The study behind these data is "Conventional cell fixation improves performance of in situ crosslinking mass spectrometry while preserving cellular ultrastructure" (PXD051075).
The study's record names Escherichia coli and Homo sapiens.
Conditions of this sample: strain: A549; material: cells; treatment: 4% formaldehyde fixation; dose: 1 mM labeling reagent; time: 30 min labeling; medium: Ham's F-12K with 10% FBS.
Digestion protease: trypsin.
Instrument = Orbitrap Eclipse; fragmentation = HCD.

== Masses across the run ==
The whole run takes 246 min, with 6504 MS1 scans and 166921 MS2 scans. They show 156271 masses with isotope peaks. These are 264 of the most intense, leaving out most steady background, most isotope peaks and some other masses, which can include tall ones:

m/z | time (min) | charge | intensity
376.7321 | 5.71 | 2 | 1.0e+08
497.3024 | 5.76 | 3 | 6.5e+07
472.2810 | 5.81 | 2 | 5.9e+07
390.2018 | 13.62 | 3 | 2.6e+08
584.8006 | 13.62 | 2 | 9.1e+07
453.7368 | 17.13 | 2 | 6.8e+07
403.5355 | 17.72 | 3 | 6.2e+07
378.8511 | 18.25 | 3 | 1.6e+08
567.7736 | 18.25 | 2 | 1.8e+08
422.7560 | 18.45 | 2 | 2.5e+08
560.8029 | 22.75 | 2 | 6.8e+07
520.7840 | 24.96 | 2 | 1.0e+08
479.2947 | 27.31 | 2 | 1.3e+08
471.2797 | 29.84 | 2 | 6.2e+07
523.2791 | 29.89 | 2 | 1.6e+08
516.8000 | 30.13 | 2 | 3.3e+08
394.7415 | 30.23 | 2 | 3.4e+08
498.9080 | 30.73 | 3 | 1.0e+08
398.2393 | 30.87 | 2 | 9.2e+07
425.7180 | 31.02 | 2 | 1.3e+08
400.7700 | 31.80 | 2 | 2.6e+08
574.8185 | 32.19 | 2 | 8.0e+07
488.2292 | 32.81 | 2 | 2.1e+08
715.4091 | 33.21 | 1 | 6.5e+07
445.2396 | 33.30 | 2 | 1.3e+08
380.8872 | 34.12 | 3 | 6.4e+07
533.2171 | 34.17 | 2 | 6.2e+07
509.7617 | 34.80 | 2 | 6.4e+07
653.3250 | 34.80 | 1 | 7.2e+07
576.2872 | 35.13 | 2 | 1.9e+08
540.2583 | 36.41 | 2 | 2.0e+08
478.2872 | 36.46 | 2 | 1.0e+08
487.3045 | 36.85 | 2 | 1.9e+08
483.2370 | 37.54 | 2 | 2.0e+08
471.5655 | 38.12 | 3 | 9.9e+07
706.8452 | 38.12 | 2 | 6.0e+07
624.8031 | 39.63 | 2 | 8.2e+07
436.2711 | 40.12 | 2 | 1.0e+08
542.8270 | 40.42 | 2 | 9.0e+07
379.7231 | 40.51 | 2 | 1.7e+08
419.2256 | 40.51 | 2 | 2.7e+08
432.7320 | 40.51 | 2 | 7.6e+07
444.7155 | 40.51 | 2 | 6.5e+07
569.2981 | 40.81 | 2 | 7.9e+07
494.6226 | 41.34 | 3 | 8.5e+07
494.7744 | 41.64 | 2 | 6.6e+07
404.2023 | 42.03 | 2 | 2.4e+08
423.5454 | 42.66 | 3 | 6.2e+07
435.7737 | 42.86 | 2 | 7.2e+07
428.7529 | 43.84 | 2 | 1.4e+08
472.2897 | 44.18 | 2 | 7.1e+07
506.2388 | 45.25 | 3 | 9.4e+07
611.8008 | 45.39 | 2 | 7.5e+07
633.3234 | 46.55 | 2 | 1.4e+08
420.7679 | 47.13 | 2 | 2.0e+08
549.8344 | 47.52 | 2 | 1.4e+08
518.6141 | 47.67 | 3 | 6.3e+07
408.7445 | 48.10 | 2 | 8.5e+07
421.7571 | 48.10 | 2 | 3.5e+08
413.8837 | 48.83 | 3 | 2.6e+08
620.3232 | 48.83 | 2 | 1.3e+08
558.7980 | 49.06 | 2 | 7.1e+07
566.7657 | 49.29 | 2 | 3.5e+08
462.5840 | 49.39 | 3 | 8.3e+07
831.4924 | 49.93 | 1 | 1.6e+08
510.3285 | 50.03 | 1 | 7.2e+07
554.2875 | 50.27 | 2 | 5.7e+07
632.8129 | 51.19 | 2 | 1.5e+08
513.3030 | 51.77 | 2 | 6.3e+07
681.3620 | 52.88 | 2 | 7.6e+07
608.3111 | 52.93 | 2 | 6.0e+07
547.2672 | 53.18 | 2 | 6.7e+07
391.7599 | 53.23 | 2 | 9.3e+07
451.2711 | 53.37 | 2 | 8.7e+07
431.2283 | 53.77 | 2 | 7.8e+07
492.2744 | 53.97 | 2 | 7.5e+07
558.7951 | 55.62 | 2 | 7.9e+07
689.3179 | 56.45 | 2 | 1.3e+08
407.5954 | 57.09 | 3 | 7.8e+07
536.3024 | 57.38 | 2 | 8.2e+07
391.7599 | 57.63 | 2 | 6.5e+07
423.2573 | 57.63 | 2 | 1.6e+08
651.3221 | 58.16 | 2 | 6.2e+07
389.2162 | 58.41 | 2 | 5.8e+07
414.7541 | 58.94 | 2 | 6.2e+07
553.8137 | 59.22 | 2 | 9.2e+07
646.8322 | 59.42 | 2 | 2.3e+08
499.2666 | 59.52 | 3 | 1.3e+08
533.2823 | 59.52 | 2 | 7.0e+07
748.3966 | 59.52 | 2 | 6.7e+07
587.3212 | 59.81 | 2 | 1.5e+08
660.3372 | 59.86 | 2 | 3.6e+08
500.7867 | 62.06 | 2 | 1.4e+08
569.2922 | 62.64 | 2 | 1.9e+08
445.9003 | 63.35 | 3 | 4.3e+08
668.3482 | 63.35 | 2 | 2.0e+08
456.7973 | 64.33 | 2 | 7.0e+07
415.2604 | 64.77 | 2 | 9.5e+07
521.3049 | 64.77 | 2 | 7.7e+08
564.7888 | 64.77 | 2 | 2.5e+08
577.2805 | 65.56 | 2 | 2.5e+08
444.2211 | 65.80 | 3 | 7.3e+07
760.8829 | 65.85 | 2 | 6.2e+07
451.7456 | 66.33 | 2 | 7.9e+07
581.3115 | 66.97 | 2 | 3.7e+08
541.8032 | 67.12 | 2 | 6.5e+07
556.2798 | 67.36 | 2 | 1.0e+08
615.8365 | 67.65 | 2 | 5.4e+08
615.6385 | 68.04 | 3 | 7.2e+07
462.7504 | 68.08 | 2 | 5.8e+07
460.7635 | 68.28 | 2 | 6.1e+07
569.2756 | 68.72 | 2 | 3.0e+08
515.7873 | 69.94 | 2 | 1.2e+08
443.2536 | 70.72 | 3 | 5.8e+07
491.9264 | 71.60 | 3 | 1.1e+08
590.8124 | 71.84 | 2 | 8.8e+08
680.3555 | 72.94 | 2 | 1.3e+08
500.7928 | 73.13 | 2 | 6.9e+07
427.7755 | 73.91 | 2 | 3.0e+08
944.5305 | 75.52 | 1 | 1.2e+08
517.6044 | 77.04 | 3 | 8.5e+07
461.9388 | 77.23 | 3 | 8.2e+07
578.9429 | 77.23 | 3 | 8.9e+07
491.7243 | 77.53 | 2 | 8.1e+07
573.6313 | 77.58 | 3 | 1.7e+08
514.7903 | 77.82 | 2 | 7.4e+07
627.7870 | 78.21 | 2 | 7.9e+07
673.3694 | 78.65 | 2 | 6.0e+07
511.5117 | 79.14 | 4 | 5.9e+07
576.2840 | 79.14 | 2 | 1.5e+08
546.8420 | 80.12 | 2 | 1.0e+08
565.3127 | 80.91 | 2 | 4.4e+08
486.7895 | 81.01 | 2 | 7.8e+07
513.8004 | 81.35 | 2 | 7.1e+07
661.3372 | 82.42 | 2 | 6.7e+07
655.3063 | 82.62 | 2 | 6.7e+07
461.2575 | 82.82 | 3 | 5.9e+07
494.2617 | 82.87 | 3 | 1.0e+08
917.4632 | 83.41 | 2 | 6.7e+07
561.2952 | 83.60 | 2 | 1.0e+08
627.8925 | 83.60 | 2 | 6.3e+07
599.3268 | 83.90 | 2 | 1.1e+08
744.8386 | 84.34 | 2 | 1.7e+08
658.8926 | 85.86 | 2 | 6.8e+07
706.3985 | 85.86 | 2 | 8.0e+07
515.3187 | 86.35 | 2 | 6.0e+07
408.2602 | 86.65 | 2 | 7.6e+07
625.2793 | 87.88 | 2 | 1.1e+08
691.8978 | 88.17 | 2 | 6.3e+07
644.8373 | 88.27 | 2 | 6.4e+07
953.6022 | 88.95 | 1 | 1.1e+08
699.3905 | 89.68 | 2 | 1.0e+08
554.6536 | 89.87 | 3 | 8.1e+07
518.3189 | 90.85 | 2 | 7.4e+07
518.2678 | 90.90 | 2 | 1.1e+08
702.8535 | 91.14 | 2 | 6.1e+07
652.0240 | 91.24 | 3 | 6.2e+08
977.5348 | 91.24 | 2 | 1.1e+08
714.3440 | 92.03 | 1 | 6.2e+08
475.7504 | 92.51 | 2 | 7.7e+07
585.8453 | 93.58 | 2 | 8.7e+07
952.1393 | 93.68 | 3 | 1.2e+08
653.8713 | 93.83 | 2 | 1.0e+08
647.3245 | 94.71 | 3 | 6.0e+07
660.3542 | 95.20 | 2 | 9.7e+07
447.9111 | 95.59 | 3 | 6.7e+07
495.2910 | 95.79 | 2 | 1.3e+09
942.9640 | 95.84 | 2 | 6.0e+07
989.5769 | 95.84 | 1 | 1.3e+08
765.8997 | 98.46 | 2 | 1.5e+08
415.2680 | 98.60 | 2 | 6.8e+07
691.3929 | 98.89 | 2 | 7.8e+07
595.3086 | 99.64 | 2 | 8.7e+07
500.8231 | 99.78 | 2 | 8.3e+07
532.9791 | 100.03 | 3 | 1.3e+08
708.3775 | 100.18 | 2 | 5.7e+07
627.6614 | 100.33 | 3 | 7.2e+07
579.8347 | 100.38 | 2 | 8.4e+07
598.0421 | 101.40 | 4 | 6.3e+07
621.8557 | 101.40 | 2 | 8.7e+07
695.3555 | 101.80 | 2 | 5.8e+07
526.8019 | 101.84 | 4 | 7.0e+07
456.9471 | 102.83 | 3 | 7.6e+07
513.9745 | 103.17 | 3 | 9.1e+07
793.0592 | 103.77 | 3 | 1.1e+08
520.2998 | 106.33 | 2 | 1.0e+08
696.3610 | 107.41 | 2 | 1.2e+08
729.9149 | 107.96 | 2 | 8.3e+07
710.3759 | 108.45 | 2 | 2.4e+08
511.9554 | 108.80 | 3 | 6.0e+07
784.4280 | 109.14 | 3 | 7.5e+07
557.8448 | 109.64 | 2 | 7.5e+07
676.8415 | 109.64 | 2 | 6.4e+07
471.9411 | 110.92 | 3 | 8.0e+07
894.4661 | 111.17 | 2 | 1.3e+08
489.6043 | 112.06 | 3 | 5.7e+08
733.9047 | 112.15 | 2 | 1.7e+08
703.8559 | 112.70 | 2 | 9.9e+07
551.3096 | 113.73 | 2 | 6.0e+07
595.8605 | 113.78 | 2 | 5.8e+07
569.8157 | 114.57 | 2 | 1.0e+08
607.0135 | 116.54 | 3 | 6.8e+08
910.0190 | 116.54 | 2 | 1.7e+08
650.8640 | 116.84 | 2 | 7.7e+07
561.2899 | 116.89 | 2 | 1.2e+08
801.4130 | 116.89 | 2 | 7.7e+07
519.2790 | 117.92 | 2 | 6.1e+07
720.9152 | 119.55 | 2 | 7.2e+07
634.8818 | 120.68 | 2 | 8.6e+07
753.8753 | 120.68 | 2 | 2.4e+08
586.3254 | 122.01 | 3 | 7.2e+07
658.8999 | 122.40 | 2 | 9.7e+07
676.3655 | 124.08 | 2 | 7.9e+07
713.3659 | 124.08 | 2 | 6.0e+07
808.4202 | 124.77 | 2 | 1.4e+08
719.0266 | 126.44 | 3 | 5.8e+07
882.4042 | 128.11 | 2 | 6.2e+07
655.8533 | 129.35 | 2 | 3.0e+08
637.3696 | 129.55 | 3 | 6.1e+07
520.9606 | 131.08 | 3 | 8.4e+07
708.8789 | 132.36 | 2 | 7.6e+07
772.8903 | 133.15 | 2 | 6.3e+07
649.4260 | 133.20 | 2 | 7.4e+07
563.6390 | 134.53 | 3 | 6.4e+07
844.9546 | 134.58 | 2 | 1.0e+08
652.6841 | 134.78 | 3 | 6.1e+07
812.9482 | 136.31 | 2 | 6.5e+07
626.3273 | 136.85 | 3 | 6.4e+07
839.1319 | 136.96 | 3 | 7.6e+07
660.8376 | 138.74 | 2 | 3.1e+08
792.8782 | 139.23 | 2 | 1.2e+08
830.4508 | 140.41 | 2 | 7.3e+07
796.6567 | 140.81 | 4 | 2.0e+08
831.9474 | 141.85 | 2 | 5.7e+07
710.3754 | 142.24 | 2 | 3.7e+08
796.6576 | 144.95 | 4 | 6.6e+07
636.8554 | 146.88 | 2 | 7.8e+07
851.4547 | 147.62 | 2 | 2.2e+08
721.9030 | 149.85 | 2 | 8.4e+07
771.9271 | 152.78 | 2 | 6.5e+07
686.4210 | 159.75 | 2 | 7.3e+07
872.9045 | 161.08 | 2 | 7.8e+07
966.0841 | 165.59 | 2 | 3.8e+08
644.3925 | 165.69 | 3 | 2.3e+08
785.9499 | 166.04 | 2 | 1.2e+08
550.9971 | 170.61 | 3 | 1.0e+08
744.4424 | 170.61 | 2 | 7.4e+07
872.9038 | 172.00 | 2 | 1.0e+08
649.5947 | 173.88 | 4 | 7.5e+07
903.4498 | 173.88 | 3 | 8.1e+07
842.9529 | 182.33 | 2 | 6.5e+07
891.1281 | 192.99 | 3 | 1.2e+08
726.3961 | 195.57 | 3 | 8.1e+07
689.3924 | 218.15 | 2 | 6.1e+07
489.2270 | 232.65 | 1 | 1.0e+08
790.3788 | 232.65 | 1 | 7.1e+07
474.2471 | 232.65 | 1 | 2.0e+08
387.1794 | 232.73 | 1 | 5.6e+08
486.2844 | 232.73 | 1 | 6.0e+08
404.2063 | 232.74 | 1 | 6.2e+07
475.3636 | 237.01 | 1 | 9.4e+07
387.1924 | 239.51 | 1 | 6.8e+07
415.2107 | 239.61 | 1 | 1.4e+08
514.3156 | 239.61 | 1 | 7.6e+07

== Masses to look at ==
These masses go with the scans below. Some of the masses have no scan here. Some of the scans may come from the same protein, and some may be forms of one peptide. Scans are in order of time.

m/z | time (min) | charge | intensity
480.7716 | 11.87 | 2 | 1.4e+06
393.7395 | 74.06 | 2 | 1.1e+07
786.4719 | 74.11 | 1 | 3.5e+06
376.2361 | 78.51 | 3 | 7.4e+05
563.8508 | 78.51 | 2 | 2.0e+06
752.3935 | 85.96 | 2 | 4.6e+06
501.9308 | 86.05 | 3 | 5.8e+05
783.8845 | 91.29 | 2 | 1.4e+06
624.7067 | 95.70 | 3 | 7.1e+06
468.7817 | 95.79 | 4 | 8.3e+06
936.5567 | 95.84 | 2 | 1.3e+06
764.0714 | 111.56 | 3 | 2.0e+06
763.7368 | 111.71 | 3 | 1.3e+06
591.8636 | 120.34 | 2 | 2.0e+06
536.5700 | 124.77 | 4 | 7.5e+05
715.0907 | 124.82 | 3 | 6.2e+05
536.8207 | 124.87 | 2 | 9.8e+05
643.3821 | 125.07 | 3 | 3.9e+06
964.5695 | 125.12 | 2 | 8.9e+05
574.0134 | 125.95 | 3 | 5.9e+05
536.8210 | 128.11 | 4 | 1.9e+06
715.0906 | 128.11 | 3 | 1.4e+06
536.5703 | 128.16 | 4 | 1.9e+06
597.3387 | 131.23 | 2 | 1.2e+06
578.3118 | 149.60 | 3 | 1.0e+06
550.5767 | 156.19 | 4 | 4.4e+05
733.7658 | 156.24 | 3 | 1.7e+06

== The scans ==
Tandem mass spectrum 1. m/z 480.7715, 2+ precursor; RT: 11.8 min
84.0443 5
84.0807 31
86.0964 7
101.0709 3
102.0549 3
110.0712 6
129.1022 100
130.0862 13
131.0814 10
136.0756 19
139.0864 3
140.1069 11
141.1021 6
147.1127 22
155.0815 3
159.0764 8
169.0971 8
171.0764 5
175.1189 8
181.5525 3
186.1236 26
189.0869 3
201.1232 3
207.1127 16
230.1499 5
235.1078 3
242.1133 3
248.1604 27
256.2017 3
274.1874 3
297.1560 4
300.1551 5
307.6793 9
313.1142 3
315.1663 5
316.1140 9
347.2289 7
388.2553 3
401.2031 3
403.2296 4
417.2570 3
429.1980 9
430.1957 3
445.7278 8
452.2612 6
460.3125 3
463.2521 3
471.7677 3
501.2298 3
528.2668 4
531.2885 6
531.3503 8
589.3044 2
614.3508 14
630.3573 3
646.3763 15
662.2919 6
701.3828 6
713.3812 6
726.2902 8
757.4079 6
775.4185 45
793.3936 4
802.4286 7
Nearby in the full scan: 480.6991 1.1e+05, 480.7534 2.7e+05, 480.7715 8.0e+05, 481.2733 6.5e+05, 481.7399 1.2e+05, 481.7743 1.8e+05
Assigned peaks: 147.1127: y1, 248.1604: y2, 347.2289: y3, 460.3125: y4, 531.3503: y5, 646.3763: y6, 775.4185: y7, 452.2612: y8^2+, 186.1236: b2, 315.1663: b3, 430.1957: b4, 501.2298: b5, 713.3812: b7, 129.1022: y1-18, 130.0862: y1-17, 230.1499: y2-18, 757.4079: y7-18, 169.0971: b2-17, 297.1560: b3-18, 242.1133: b5-18^2+, 471.7677: prec-18^2+, 300.1551: int DAL, 316.1140: int EDA, 429.1980: int EDAL, 84.0443: Imm-E-18, 84.0807: Imm-K-17, 86.0964: Imm-L/I, 102.0549: Imm-E
Peptide candidates:
1. GKEDALVTK: almost certain, 99%
Protein: rRNA 2'-O-methyltransferase fibrillarin (FBL, P22087)

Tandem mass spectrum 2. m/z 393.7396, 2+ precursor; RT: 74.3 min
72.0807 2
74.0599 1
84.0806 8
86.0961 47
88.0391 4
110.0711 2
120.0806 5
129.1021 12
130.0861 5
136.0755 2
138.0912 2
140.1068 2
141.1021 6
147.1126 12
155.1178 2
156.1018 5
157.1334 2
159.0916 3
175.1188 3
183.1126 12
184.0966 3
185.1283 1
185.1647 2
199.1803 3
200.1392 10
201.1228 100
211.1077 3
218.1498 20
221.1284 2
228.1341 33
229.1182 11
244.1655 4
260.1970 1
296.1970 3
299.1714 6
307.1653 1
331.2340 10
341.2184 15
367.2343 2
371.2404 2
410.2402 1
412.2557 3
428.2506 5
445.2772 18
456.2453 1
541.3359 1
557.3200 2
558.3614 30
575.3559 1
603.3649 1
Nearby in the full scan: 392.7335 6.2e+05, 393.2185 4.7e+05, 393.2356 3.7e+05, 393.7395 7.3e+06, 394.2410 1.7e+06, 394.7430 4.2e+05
Assigned peaks: 147.1126: y1, 218.1498: y2, 331.2340: y3, 445.2772: y4, 558.3614: y5, 229.1182: b2, 456.2453: b4, 129.1021: y1-18, 130.0861: y1-17, 200.1392: y2-18, 428.2506: y4-17, 541.3359: y5-17, 211.1077: b2-18, 88.0391: a1, 201.1228: a2, 157.1334: int LA-28, 185.1283: int LA, 228.1341: int IN, 299.1714: int NLA, 341.2184: int LIN, 412.2557: int INLA, 84.0806: Imm-K-17, 86.0961: Imm-L/I
Peptide candidates:
1. DLINLAK: almost certain, 98%
Protein: rRNA 2'-O-methyltransferase fibrillarin (FBL, P22087)

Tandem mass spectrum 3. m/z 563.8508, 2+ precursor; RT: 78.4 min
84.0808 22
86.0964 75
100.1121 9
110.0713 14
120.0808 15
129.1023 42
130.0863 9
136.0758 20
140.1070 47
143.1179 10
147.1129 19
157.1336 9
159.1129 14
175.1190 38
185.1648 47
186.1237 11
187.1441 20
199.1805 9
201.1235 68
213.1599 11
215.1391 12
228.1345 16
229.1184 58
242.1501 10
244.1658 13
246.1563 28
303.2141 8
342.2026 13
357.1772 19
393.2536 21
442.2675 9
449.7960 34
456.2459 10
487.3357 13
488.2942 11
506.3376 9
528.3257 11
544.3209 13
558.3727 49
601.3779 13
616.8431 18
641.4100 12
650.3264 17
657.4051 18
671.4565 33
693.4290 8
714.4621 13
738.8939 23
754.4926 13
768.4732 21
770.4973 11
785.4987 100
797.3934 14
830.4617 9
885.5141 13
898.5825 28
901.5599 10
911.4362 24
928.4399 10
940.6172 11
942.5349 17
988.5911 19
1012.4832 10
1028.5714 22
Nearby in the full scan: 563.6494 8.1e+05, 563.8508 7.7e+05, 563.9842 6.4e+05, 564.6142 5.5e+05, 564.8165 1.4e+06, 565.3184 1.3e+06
Against scan 2, the neutral mass is about 340.22 Da heavier. Recurring here: that scan's b2 and b4. Shifted by that mass: that scan's y1 to 487.3357 (y3 here), y2 to 558.3727 (y4 here), y3 to 671.4565 (y5 here), y4 to 785.4987 (y6 here), y5 to 898.5825 (y7 here).
Assigned peaks: 175.1190: y1, 303.2141: y2, 487.3357: y3, 558.3727: y4, 671.4565: y5, 785.4987: y6, 393.2536: y6^2+, 898.5825: y7, 449.7960: y7^2+, 506.3376: y8^2+, 229.1184: b2, 342.2026: b3, 456.2459: b4, 768.4732: y6-17, 201.1235: a2, 228.1345: int IN, 84.0808: Imm-K-17, 86.0964: Imm-L/I
Peptide candidates:
1. DLINLAK[Propionyl]KR: highly likely, 90%
Protein: rRNA 2'-O-methyltransferase fibrillarin (FBL, P22087)

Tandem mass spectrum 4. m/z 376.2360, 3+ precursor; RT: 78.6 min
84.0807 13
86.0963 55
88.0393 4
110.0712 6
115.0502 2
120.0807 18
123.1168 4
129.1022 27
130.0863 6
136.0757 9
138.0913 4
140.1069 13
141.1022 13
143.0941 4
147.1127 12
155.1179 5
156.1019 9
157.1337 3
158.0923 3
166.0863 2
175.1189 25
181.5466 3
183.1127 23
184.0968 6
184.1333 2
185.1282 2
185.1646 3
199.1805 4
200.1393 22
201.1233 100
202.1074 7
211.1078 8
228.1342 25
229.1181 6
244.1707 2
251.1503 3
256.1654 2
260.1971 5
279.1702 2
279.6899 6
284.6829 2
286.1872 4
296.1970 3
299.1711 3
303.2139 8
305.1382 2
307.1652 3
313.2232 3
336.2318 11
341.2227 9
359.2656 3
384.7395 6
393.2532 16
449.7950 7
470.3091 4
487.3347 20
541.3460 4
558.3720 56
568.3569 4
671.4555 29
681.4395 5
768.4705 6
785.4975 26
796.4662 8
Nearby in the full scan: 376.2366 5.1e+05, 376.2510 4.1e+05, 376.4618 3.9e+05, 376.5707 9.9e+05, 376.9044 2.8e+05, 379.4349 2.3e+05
The same neutral mass as scan 3, at another charge and at about the same time. Recurring here: that scan's y1, y2, y3, y4, y5, y6, y6^2+ and y7^2+.
Assigned peaks: 175.1189: y1, 303.2139: y2, 487.3347: y3, 244.1707: y3^2+, 558.3720: y4, 279.6899: y4^2+, 671.4555: y5, 336.2318: y5^2+, 785.4975: y6, 393.2532: y6^2+, 449.7950: y7^2+, 229.1181: b2, 158.0923: y1-17, 286.1872: y2-17, 470.3091: y3-17, 541.3460: y4-17, 768.4705: y6-17, 384.7395: y6-17^2+, 211.1078: b2-18, 88.0393: a1, 201.1233: a2, 157.1337: int LA-28, 185.1282: int LA, 200.1393: int IN-28, 228.1342: int IN, 256.1654: int AK[Propionyl], 299.1711: int NLA, 313.2232: int K[Propionyl]K, 84.0807: Imm-K-17, 86.0963: Imm-L/I
Peptide candidates:
1. DLINLAK[Propionyl]KR: highly likely, 90%
Protein: rRNA 2'-O-methyltransferase fibrillarin (FBL, P22087)

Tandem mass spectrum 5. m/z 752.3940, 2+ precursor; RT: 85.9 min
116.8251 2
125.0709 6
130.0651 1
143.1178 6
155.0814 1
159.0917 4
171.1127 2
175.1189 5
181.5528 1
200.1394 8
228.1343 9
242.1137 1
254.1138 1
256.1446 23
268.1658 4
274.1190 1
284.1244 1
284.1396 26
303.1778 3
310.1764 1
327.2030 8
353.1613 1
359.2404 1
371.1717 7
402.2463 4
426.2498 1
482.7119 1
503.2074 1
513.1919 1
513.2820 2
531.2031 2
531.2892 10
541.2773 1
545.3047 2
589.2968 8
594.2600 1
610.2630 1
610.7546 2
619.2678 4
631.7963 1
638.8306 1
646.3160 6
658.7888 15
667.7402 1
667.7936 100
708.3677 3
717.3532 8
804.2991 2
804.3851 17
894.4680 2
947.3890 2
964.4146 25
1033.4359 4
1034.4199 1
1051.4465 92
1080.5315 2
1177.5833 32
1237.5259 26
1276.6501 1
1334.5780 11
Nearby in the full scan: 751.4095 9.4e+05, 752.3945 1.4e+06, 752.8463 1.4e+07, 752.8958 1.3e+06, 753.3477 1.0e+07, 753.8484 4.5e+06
Assigned peaks: 175.1189: y1, 359.2404: y2, 545.3047: y4, 708.3677: y5, 894.4680: y7, 1080.5315: y9, 1177.5833: y10, 589.2968: y10^2+, 1276.6501: y11, 638.8306: y11^2+, 228.1343: b2, 327.2030: b3, 310.1764: b3-17, 200.1394: a2
Peptide candidates:
1. NLVPGESVYGEK[Propionyl]R: highly likely, 90%
Protein: rRNA 2'-O-methyltransferase fibrillarin (FBL, P22087)

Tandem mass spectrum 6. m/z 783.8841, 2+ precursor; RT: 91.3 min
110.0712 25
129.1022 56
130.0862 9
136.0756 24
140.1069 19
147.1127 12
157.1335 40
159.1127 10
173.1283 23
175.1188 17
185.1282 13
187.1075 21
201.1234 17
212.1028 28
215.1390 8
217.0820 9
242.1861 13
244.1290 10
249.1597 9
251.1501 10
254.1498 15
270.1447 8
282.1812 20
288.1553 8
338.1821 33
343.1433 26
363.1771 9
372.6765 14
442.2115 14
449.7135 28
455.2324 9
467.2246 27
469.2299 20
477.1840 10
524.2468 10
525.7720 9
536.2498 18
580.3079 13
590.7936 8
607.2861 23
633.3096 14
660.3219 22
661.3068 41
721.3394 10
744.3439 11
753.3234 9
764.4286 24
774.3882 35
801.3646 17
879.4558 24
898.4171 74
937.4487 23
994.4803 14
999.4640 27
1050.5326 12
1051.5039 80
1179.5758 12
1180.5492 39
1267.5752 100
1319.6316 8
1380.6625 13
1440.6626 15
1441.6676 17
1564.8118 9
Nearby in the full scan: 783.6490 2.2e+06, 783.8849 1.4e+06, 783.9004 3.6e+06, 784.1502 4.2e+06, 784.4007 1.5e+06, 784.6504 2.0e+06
Assigned peaks: 175.1188: y1, 338.1821: y2, 467.2246: y3, 580.3079: y4, 764.4286: y5, 879.4558: y6, 994.4803: y7, 1051.5039: y8, 1180.5492: y9, 1267.5752: y10, 1380.6625: y11, 187.1075: b2, 282.1812: b3-18, 159.1127: a2, 270.1447: int SIS-18, 288.1553: int SIS, 136.0756: Imm-Y
Peptide candidates:
1. VSISEGDDK[Propionyl]IEYR: highly likely, 90%
Protein: rRNA 2'-O-methyltransferase fibrillarin (FBL, P22087)

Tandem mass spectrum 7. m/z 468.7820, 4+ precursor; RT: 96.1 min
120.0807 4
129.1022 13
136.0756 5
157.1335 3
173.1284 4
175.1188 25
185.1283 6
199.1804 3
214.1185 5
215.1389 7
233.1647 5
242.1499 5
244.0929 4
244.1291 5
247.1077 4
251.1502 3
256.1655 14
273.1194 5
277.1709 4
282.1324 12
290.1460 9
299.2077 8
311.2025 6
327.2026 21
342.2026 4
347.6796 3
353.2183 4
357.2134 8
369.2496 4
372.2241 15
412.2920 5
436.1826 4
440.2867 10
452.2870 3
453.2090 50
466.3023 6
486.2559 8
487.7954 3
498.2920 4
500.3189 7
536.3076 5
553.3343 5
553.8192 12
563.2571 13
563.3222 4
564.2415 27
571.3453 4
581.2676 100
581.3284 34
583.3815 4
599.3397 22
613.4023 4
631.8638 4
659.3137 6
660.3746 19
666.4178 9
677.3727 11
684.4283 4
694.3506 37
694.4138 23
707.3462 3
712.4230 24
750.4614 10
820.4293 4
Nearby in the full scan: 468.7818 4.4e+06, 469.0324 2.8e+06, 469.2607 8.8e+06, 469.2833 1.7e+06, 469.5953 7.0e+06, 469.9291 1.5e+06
Assigned peaks: 372.2241: y4, 500.3189: y5, 613.4023: y6, 750.4614: y7, 553.8192: y10^2+, 631.8638: y12^2+, 660.3746: y13^2+, 185.1283: b2, 256.1655: b3, 327.2026: b4, 440.2867: b5, 129.1022: y1-18, 242.1499: y5-17^2+, 487.7954: y9-17^2+, 157.1335: a2, 299.2077: a4, 412.2920: a5
Peptide candidates:
1. LAAAILGGVDQIHIKPGAK: almost certain, 99%
Protein: rRNA 2'-O-methyltransferase fibrillarin (FBL, P22087)

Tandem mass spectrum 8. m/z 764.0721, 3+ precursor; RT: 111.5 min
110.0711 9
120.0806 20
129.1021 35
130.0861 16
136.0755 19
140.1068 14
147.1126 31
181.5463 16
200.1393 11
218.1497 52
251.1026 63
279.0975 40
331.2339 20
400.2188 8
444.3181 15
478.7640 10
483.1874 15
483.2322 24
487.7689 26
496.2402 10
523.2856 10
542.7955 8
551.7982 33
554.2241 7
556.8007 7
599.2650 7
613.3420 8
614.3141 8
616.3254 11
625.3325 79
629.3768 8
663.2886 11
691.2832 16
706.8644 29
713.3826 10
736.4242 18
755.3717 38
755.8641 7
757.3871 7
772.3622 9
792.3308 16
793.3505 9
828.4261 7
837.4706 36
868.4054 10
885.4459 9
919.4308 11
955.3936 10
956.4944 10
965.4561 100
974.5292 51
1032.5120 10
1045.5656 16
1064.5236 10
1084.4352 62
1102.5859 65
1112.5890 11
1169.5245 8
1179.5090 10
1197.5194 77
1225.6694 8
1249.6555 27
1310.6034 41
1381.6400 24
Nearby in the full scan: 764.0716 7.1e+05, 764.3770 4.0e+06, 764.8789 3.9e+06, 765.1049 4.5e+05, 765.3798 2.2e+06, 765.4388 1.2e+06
Assigned peaks: 147.1126: y1, 496.2402: y4, 868.4054: y8, 965.4561: y9, 483.2322: y9^2+, 1064.5236: y10, 614.3141: b6, 713.3826: b7, 1112.5890: b10, 556.8007: b10^2+, 1225.6694: b11, 613.3420: b11^2+, 129.1021: y1-18, 130.0861: y1-17, 136.0755: Imm-Y
Peptide candidates:
1. GKEDALVTK[Propionyl]NLVPGESVYGEK picked at isotope +1: about even, 40%
2. another sequence or form: about even, 60%
Protein: rRNA 2'-O-methyltransferase fibrillarin (FBL, P22087), if the peptide is right

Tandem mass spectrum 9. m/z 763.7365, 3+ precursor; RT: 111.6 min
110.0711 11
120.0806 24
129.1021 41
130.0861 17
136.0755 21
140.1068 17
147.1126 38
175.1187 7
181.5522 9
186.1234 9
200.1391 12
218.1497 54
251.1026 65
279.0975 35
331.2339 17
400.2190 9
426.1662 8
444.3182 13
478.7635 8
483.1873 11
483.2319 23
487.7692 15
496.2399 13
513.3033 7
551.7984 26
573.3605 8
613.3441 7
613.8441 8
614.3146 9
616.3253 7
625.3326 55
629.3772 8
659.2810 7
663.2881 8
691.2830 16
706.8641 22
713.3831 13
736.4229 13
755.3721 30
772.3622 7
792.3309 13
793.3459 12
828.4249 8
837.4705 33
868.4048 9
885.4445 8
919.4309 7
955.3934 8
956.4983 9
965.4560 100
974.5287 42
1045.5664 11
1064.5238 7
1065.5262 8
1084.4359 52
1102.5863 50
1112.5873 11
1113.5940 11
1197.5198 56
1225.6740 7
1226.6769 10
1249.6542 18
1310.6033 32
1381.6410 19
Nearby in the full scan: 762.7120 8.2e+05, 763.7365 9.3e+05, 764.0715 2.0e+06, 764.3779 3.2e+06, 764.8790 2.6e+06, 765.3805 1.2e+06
Assigned peaks: 147.1126: y1, 496.2399: y4, 868.4048: y8, 965.4560: y9, 483.2319: y9^2+, 1064.5238: y10, 186.1234: b2, 614.3146: b6, 713.3831: b7, 1112.5873: b10, 1225.6740: b11, 613.3441: b11^2+, 129.1021: y1-18, 130.0861: y1-17, 400.2190: int TK[Propionyl]N, 513.3033: int TK[Propionyl]NL, 136.0755: Imm-Y, 613.8441: b11^2+ M+1, 1065.5262: y10 M+1, 1113.5940: b10 M+1, 1226.6769: b11 M+1
Peptide candidates:
1. GKEDALVTK[Propionyl]NLVPGESVYGEK: about even, 40%
2. another sequence or form: about even, 60%
Protein: rRNA 2'-O-methyltransferase fibrillarin (FBL, P22087), if the peptide is right

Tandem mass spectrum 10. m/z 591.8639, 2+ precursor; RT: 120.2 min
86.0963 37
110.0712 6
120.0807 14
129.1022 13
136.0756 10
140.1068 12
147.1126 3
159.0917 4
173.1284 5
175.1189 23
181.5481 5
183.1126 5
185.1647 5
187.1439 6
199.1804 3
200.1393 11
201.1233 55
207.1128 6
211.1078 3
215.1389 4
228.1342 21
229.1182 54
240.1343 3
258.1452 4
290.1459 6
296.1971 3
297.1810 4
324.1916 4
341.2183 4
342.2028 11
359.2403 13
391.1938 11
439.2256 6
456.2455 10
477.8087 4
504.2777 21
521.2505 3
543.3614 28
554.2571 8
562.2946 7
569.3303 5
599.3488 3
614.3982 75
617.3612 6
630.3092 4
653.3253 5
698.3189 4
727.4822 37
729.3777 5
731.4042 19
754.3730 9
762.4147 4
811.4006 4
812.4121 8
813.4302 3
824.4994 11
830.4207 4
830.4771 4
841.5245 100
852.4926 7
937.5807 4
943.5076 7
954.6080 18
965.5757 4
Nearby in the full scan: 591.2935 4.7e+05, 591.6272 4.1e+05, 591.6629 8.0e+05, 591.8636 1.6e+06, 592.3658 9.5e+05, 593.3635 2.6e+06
Compared with scan 3, this peptide measures about 56.03 Da heavier. The peaks in common include scan 3's b2, b3, b4 and y1. Shifted by that mass: scan 3's y2 to 359.2403, y3 to 543.3614, y4 to 614.3982, y5 to 727.4822, y6 to 841.5245.
Assigned peaks: 175.1189: y1, 359.2403: y2, 543.3614: y3, 614.3982: y4, 727.4822: y5, 841.5245: y6, 954.6080: y7, 477.8087: y7^2+, 229.1182: b2, 342.2028: b3, 456.2455: b4, 569.3303: b5, 937.5807: y7-17, 211.1078: b2-18, 324.1916: b3-18, 201.1233: a2, 200.1393: int IN-28, 228.1342: int IN, 341.2183: int LIN, 86.0963: Imm-L/I
Peptide candidates:
1. DLINLAK[Propionyl]K[Propionyl]R: highly likely, 90%
Protein: rRNA 2'-O-methyltransferase fibrillarin (FBL, P22087)

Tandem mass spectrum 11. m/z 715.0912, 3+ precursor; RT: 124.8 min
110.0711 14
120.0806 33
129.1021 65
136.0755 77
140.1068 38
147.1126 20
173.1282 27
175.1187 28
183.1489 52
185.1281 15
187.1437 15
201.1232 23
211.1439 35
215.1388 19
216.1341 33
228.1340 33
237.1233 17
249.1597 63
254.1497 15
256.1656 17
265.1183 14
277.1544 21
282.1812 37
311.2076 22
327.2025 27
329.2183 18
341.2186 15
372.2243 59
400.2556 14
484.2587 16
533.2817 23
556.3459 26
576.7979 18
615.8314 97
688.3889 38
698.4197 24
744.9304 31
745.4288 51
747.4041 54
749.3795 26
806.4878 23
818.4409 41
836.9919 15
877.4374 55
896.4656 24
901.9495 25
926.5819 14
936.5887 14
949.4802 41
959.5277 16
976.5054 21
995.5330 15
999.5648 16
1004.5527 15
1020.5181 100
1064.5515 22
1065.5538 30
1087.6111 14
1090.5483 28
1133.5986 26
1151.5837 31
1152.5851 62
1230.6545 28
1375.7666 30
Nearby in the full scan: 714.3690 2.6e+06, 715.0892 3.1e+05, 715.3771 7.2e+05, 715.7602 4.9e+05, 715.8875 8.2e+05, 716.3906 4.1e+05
Assigned peaks: 147.1126: y1, 372.2243: y4, 556.3459: y5, 806.4878: y7, 1375.7666: y13, 688.3889: y13^2+, 744.9304: y14^2+, 836.9919: y16^2+, 216.1341: b2, 329.2183: b3, 400.2556: b4, 129.1021: y1-18, 201.1232: y2-17, 311.2076: b3-18, 110.0711: Imm-H, 745.4288: y14^2+ M+1
Peptide candidates:
1. SKLAAAILGGVDQIHIK[Propionyl]PGAK: highly likely, 90%
Protein: rRNA 2'-O-methyltransferase fibrillarin (FBL, P22087)

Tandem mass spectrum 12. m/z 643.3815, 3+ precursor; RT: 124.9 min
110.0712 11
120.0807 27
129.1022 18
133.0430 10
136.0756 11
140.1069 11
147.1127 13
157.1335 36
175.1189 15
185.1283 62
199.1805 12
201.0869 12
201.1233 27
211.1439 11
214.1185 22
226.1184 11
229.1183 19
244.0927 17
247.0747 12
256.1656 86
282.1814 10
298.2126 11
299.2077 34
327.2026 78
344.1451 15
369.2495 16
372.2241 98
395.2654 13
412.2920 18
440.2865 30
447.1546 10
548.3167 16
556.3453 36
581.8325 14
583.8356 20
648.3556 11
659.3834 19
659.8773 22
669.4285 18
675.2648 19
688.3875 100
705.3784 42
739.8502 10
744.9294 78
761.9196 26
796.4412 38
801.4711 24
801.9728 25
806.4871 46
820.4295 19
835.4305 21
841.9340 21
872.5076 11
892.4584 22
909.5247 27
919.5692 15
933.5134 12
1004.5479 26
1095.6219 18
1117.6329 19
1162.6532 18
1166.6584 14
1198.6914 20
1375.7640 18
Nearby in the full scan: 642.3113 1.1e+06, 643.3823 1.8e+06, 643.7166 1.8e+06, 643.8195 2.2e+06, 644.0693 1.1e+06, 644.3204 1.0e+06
Against scan 7, the neutral mass is about 56.02 Da heavier. Recurring here: scan 7's b2, b3, b4, b5 and y4. Shifted by that mass, divided by the ion's charge: scan 7's y5 to 556.3453, y6 to 669.4285, y7 to 806.4871, y10^2+ to 581.8325, y12^2+ to 659.8773.
Assigned peaks: 147.1127: y1, 372.2241: y4, 556.3453: y5, 669.4285: y6, 806.4871: y7, 919.5692: y8, 1162.6532: y10, 581.8325: y10^2+, 659.8773: y12^2+, 1375.7640: y13, 688.3875: y13^2+, 744.9294: y14^2+, 801.4711: y15^2+, 872.5076: y17^2+, 185.1283: b2, 256.1656: b3, 327.2026: b4, 440.2865: b5, 129.1022: y1-18, 201.1233: y2-17, 157.1335: a2, 299.2077: a4, 412.2920: a5, 214.1185: int AAA, 226.1184: int PGA, 244.0927: int DQ, 282.1814: int K[Propionyl]P, 298.2126: int IK[Propionyl], 369.2495: int AAIL, 395.2654: int IK[Propionyl]P, 110.0712: Imm-H, 801.9728: y15^2+ M+1
Peptide candidates:
1. LAAAILGGVDQIHIK[Propionyl]PGAK: highly likely, 90%
Protein: rRNA 2'-O-methyltransferase fibrillarin (FBL, P22087)

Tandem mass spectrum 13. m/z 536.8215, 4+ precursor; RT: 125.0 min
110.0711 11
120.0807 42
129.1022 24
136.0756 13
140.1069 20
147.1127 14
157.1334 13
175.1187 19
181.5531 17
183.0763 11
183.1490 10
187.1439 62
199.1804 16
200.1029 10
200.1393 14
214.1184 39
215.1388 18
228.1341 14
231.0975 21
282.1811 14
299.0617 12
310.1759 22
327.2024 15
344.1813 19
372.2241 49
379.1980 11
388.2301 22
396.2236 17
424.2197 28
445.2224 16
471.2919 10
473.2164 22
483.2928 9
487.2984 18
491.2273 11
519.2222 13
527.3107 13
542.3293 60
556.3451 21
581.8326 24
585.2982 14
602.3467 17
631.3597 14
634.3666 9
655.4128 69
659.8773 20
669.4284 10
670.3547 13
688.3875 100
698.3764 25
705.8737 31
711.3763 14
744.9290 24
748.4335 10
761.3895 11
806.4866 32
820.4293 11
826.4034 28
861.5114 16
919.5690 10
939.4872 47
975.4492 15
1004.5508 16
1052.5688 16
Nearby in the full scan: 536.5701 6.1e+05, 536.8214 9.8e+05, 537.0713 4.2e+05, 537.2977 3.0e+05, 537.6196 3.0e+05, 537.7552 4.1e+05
Assigned peaks: 147.1127: y1, 372.2241: y4, 556.3451: y5, 669.4284: y6, 806.4866: y7, 919.5690: y8, 581.8326: y10^2+, 631.3597: y11^2+, 659.8773: y12^2+, 688.3875: y13^2+, 744.9290: y14^2+, 471.2919: b5, 542.3293: b6, 655.4128: b7, 129.1022: y1-18, 200.1393: y2-18, 214.1184: int AAA, 228.1341: int LGG, 327.2024: int LAAA, 110.0711: Imm-H
Peptide candidates:
1. SKLAAAILGGVDQIHIK[Propionyl]PGAK picked at isotope +1: highly likely, 90%
Protein: rRNA 2'-O-methyltransferase fibrillarin (FBL, P22087)

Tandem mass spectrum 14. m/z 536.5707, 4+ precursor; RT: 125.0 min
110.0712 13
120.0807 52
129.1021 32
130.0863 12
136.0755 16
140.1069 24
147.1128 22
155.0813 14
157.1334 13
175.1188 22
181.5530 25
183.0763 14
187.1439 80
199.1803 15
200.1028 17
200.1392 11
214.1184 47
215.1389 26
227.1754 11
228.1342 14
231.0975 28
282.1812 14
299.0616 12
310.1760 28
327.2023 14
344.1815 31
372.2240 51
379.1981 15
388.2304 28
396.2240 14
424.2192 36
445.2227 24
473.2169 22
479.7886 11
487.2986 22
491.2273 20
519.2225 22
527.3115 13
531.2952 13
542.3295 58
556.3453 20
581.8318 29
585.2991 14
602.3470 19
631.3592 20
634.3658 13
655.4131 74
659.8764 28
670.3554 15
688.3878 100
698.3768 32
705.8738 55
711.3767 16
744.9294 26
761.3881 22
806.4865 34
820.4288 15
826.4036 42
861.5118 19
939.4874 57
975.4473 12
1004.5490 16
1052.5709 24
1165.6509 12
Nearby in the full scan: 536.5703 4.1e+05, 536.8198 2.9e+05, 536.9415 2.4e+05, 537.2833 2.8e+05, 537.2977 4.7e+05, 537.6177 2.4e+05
Same neutral mass as scan 11, in a different charge state and at about the same time. The peaks in common include scan 11's y1, y4, y5, y7, y13^2+ and y14^2+.
Assigned peaks: 147.1128: y1, 372.2240: y4, 556.3453: y5, 806.4865: y7, 581.8318: y10^2+, 659.8764: y12^2+, 688.3878: y13^2+, 744.9294: y14^2+, 542.3295: b6, 655.4131: b7, 129.1021: y1-18, 130.0863: y1-17, 200.1392: y2-18, 214.1184: int AAA, 228.1342: int LGG, 327.2023: int LAAA, 110.0712: Imm-H
Peptide candidates:
1. SKLAAAILGGVDQIHIK[Propionyl]PGAK: highly likely, 90%
Protein: rRNA 2'-O-methyltransferase fibrillarin (FBL, P22087)

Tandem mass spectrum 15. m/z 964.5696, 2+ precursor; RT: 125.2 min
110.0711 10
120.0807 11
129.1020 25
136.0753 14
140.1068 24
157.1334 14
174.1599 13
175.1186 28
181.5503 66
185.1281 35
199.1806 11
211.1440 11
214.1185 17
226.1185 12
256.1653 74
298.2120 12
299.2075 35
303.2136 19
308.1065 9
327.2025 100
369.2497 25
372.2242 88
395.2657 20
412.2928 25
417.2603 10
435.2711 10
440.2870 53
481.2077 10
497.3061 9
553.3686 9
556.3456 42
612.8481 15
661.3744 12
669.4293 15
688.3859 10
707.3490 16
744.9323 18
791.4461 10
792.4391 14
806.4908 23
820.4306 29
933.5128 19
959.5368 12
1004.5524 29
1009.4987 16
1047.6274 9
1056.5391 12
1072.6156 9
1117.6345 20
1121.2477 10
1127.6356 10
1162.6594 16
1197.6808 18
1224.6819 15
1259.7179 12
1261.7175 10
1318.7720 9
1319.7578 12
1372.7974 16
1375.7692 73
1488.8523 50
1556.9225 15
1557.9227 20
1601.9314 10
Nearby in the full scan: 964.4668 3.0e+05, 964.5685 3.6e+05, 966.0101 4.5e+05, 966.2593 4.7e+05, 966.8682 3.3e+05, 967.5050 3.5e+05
Same neutral mass as scan 12, at another charge and at about the same time. Shared peaks include that scan's y4, y5, y6, y7, y10, y13, y13^2+ and y14^2+.
Assigned peaks: 372.2242: y4, 556.3456: y5, 669.4293: y6, 806.4908: y7, 1047.6274: y9, 1162.6594: y10, 1261.7175: y11, 1375.7692: y13, 688.3859: y13^2+, 1488.8523: y14, 744.9323: y14^2+, 1601.9314: y15, 185.1281: b2, 256.1653: b3, 327.2025: b4, 440.2870: b5, 553.3686: b6, 1259.7179: b13, 1372.7974: b14, 1556.9225: b15, 129.1020: y1-18, 157.1334: a2, 299.2075: a4, 412.2928: a5, 214.1185: int AAA, 226.1185: int PGA, 298.2120: int IK[Propionyl], 369.2497: int AAIL, 395.2657: int IK[Propionyl]P, 435.2711: int HIK[Propionyl], 110.0711: Imm-H, 1557.9227: b15 M+1
Peptide candidates:
1. LAAAILGGVDQIHIK[Propionyl]PGAK: highly likely, 90%
Protein: rRNA 2'-O-methyltransferase fibrillarin (FBL, P22087)

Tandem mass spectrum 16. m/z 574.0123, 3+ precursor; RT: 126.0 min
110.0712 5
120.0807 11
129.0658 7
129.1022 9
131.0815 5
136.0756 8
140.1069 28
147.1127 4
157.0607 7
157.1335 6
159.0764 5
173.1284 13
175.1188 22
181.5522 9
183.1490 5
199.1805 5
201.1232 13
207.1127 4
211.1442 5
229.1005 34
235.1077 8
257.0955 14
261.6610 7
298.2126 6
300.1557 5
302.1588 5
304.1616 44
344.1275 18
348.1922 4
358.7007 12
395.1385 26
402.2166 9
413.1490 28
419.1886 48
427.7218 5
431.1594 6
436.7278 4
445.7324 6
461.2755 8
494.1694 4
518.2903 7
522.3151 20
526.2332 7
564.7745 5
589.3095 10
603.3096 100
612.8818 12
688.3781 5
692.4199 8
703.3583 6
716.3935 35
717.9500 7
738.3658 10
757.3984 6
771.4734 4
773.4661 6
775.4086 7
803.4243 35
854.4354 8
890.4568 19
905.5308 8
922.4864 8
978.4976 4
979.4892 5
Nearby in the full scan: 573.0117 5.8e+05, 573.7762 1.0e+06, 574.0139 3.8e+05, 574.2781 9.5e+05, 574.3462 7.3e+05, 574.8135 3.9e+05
Assigned peaks: 175.1188: y1, 522.3151: y4, 261.6610: y4^2+, 692.4199: y6, 905.5308: y9, 461.2755: b3, 773.4661: b14^2+, 110.0712: Imm-H, 136.0756: Imm-Y
Peptide candidates:
1. LYK[Propionyl]ILQGGVGIPHIR: less likely, 30%
2. another sequence or form: more likely than not, 70%
Protein: Casein kinase I isoform alpha (CSNK1A1, P48729), if the peptide is right

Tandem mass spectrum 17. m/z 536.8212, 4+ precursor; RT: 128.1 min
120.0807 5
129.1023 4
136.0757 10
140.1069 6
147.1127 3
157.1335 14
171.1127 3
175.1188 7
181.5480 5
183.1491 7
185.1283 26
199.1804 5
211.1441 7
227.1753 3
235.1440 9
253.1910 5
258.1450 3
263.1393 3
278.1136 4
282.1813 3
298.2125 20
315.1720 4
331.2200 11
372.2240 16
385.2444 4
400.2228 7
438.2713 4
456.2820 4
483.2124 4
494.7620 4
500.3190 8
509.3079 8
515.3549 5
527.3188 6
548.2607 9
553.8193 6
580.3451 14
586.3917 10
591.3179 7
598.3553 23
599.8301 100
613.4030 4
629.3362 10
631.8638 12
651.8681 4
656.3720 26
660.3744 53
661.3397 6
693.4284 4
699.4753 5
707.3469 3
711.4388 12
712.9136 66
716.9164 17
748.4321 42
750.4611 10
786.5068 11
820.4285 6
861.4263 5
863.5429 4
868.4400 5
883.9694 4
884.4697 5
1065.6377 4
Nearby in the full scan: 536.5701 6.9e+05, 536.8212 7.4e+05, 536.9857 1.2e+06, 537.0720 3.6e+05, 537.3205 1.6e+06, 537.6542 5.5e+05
Assigned peaks: 147.1127: y1, 372.2240: y4, 500.3190: y5, 613.4030: y6, 750.4611: y7, 863.5429: y8, 553.8193: y10^2+, 631.8638: y12^2+, 660.3744: y13^2+, 716.9164: y14^2+, 385.2444: b3, 456.2820: b4, 527.3188: b5, 598.3553: b6, 711.4388: b7, 129.1023: y1-18, 258.1450: y3-17, 651.8681: y13-17^2+, 438.2713: b4-18, 509.3079: b5-18, 580.3451: b6-18, 693.4284: b7-18, 298.2125: int AIL
Peptide candidates:
1. SK[Propionyl]LAAAILGGVDQIHIKPGAK picked at isotope +1: highly likely, 90%
Protein: rRNA 2'-O-methyltransferase fibrillarin (FBL, P22087)

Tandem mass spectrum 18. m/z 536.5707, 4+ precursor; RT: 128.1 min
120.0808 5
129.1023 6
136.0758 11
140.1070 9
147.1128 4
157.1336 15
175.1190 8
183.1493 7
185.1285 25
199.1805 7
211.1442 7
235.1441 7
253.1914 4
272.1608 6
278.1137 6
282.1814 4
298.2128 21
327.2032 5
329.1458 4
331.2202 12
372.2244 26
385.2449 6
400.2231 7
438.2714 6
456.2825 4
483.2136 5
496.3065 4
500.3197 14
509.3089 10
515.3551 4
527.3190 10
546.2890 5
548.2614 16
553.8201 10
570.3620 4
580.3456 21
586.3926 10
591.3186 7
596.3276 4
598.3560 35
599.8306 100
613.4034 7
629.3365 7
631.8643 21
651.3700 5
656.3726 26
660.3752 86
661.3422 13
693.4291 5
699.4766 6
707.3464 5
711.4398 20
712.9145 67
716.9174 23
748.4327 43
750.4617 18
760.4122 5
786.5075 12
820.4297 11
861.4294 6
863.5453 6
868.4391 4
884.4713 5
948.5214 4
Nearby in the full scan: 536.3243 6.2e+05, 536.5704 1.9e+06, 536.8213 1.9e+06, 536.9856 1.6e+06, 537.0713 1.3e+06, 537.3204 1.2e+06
Against scan 7, this peptide measures about 271.15 Da heavier. Recurring here: that scan's y4, y5, y6, y7, y10^2+, y12^2+ and y13^2+. Moved by the same mass: scan 7's b2 to 456.2825 (b4 here), b3 to 527.3190 (b5 here), b4 to 598.3560 (b6 here), b5 to 711.4398 (b7 here).
Assigned peaks: 147.1128: y1, 372.2244: y4, 500.3197: y5, 613.4034: y6, 750.4617: y7, 863.5453: y8, 496.3065: y9^2+, 553.8201: y10^2+, 631.8643: y12^2+, 660.3752: y13^2+, 716.9174: y14^2+, 272.1608: b2, 385.2449: b3, 456.2825: b4, 527.3190: b5, 598.3560: b6, 711.4398: b7, 129.1023: y1-18, 651.3700: y13-18^2+, 438.2714: b4-18, 509.3089: b5-18, 580.3456: b6-18, 693.4291: b7-18, 570.3620: a6, 298.2128: int AIL, 327.2032: int LAAA, 329.1458: int GGVD
Peptide candidates:
1. SK[Propionyl]LAAAILGGVDQIHIKPGAK: highly likely, 90%
Protein: rRNA 2'-O-methyltransferase fibrillarin (FBL, P22087)

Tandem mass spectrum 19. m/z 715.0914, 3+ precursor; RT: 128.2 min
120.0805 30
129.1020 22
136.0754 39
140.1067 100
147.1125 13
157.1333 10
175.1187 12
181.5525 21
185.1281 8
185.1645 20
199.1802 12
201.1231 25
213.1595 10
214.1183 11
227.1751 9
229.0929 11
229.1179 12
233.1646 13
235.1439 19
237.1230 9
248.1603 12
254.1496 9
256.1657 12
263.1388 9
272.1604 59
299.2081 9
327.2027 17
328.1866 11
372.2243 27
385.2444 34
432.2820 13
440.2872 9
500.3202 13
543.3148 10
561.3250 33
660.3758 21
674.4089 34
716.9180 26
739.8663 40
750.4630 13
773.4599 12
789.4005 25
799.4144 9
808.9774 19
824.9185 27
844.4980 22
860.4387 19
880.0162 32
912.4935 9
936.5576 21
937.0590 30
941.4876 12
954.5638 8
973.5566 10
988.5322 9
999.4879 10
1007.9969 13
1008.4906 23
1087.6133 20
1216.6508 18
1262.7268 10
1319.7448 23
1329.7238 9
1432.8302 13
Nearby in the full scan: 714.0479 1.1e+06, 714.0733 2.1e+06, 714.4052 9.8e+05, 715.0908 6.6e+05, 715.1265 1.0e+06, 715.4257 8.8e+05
Same neutral mass as scan 18, at another charge and at about the same time. Recurring here: that scan's b2, b3, y1, y4, y5, y7, y13^2+ and y14^2+.
Assigned peaks: 147.1125: y1, 372.2243: y4, 500.3202: y5, 750.4630: y7, 432.2820: y8^2+, 1262.7268: y12, 1319.7448: y13, 660.3758: y13^2+, 1432.8302: y14, 716.9180: y14^2+, 773.4599: y15^2+, 808.9774: y16^2+, 844.4980: y17^2+, 880.0162: y18^2+, 936.5576: y19^2+, 272.1604: b2, 385.2444: b3, 129.1020: y1-18, 201.1231: y2-17, 254.1496: b2-18, 954.5638: b19-18^2+, 214.1183: int AAA, 256.1657: int LAA, 327.2027: int LAAA, 440.2872: int K[Propionyl]LAA, 937.0590: y19^2+ M+1
Peptide candidates:
1. SK[Propionyl]LAAAILGGVDQIHIKPGAK: highly likely, 90%
Protein: rRNA 2'-O-methyltransferase fibrillarin (FBL, P22087)

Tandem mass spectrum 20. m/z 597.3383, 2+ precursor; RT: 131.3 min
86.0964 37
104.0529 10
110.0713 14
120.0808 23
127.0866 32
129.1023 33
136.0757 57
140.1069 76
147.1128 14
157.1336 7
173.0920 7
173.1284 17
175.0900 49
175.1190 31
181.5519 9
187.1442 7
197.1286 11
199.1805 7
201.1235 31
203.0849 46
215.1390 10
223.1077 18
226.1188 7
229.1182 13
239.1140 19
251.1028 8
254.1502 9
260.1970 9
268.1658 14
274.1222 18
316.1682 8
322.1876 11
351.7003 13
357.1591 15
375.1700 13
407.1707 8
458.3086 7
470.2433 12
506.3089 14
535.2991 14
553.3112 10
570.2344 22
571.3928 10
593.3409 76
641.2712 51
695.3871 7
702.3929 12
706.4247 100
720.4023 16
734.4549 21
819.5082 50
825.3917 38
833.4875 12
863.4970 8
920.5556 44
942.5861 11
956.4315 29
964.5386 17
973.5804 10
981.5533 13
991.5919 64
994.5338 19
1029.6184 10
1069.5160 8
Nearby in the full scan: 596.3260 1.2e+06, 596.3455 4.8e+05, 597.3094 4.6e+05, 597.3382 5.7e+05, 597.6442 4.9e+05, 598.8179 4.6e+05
Assigned peaks: 175.1190: y1, 322.1876: y2, 506.3089: y3, 593.3409: y4, 706.4247: y5, 819.5082: y6, 920.5556: y7, 991.5919: y8, 203.0849: b2, 274.1222: b3, 375.1700: b4, 973.5804: y8-18, 553.3112: y9-17^2+, 357.1591: b4-18, 470.2433: b5-18, 175.0900: a2, 173.0920: int AT, 173.1284: int LS-28, 187.1442: int TL-28, 197.1286: int TL-18, 201.1235: int LS, 215.1390: int TL, 86.0964: Imm-L/I, 104.0529: Imm-M, 120.0808: Imm-F
Peptide candidates:
1. AMATLLSK[Propionyl]FR: highly likely, 90%
Protein: Solute carrier family 12 member 2 (SLC12A2, P55011)

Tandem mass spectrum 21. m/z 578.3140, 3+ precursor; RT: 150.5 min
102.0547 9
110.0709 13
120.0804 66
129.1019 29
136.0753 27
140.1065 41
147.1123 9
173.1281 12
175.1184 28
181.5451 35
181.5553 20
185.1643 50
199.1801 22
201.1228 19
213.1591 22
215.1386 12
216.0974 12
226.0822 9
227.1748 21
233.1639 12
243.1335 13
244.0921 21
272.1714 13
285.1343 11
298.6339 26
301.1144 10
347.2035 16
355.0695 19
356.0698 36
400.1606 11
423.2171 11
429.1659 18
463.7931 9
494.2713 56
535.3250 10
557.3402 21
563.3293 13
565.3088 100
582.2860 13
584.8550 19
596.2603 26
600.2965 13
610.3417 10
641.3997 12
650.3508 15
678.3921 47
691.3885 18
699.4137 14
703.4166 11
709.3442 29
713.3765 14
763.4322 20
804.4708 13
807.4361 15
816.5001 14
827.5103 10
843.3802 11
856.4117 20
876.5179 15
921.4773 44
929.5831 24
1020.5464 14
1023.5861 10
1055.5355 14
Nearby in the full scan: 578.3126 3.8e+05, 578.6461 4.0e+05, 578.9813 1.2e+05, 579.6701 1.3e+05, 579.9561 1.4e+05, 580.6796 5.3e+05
Assigned peaks: 147.1123: y1, 535.3250: y5, 650.3508: y6, 763.4322: y7, 876.5179: y8, 1023.5861: y9, 596.2603: b4, 298.6339: b4^2+, 709.3442: b5, 856.4117: b6, 129.1019: y1-18, 201.1228: y2-17, 110.0709: Imm-H, 120.0804: Imm-F
Peptide candidates:
1. HC[Carbamidomethyl]NK[Propionyl]LFLIDFGLAK picked at isotope +1: highly likely, 90%
Protein: Casein kinase I isoform alpha (CSNK1A1, P48729) (or a close relative)
Likely interfering peptide: VIGNQSLVNELAFTAR, 3+, precursor 577.98. Ions: 175.1184: y1, 213.1591: b2, 347.2035: y3, 494.2713: y4, 565.3088: y5, 678.3921: y6, 807.4361: y7, 921.4773: y8, 1020.5464: y9

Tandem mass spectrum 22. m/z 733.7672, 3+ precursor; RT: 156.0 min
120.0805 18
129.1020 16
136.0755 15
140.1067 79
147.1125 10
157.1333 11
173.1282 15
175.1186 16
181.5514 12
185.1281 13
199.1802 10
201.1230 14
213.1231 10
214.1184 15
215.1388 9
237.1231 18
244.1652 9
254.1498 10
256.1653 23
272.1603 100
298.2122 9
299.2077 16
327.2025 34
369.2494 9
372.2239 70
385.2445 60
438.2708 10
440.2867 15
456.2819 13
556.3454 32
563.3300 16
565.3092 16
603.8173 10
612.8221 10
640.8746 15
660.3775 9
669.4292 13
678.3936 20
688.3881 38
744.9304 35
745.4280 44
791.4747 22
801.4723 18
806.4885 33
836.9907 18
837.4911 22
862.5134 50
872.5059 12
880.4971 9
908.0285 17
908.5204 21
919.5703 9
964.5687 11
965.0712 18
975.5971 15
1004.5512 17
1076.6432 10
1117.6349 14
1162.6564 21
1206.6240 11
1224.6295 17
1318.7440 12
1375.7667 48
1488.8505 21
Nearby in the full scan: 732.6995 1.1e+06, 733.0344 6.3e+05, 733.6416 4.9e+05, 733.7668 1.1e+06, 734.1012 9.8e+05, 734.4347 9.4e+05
Against scan 14, this peptide measures about 56.03 Da heavier. Recurring here: scan 14's y1, y4, y5, y7, y13^2+ and y14^2+.
Assigned peaks: 147.1125: y1, 372.2239: y4, 556.3454: y5, 669.4292: y6, 806.4885: y7, 919.5703: y8, 1162.6564: y10, 1318.7440: y12, 1375.7667: y13, 688.3881: y13^2+, 1488.8505: y14, 744.9304: y14^2+, 801.4723: y15^2+, 836.9907: y16^2+, 872.5059: y17^2+, 908.0285: y18^2+, 964.5687: y19^2+, 272.1603: b2, 385.2445: b3, 456.2819: b4, 129.1020: y1-18, 201.1230: y2-17, 254.1498: b2-18, 438.2708: b4-18, 244.1652: a2, 157.1333: int LA-28, 185.1281: int LA, 214.1184: int AAA, 256.1653: int LAA, 298.2122: int K[Propionyl]L, 327.2025: int LAAA, 369.2494: int K[Propionyl]LA, 440.2867: int K[Propionyl]LAA, 745.4280: y14^2+ M+1, 837.4911: y16^2+ M+1, 965.0712: y19^2+ M+1
Peptide candidates:
1. SK[Propionyl]LAAAILGGVDQIHIK[Propionyl]PGAK: highly likely, 90%
Protein: rRNA 2'-O-methyltransferase fibrillarin (FBL, P22087)

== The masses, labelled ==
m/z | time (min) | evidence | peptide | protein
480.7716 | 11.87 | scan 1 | GKEDALVTK | FBL
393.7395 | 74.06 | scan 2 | DLINLAK | FBL
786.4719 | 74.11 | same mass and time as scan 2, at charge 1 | DLINLAK | FBL
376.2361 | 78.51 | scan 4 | DLINLAK[Propionyl]KR | FBL
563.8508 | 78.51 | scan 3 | DLINLAK[Propionyl]KR | FBL
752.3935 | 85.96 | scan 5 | NLVPGESVYGEK[Propionyl]R | FBL
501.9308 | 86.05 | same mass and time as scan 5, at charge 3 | NLVPGESVYGEK[Propionyl]R | FBL
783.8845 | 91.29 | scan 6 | VSISEGDDK[Propionyl]IEYR | FBL
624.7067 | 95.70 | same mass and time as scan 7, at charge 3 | LAAAILGGVDQIHIKPGAK | FBL
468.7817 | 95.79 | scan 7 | LAAAILGGVDQIHIKPGAK | FBL
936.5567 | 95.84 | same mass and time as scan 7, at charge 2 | LAAAILGGVDQIHIKPGAK | FBL
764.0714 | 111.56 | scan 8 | GKEDALVTK[Propionyl]NLVPGESVYGEK picked at isotope +1 (only a guess) | FBL, if the peptide is right
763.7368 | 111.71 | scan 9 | GKEDALVTK[Propionyl]NLVPGESVYGEK (only a guess) | FBL, if the peptide is right
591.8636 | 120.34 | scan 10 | DLINLAK[Propionyl]K[Propionyl]R | FBL
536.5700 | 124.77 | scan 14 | SKLAAAILGGVDQIHIK[Propionyl]PGAK | FBL
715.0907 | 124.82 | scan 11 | SKLAAAILGGVDQIHIK[Propionyl]PGAK | FBL
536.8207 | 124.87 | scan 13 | SKLAAAILGGVDQIHIK[Propionyl]PGAK picked at isotope +1 | FBL
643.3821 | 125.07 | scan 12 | LAAAILGGVDQIHIK[Propionyl]PGAK | FBL
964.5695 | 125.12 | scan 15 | LAAAILGGVDQIHIK[Propionyl]PGAK | FBL
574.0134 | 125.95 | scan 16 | LYK[Propionyl]ILQGGVGIPHIR (only a guess) | CSNK1A1, if the peptide is right
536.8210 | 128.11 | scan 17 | SK[Propionyl]LAAAILGGVDQIHIKPGAK picked at isotope +1 | FBL
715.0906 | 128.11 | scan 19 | SK[Propionyl]LAAAILGGVDQIHIKPGAK | FBL
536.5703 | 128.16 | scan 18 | SK[Propionyl]LAAAILGGVDQIHIKPGAK | FBL
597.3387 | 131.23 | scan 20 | AMATLLSK[Propionyl]FR | SLC12A2
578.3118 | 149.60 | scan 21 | HC[Carbamidomethyl]NK[Propionyl]LFLIDFGLAK picked at isotope +1 | CSNK1A1 (or a close relative)
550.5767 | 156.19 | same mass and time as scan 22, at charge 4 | SK[Propionyl]LAAAILGGVDQIHIK[Propionyl]PGAK | FBL
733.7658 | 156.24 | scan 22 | SK[Propionyl]LAAAILGGVDQIHIK[Propionyl]PGAK | FBL

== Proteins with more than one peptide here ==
- Scans 1, 2, 3, 4, 5, 6, 7, 10, 11, 12, 13, 14, 15, 17, 18, 19 and 22: 7 peptides of rRNA 2'-O-methyltransferase fibrillarin (FBL, P22087). These scans cover residues 101-135, 142-162 and 199-207 of its 321 residues. Scans 8 and 9 may belong here too.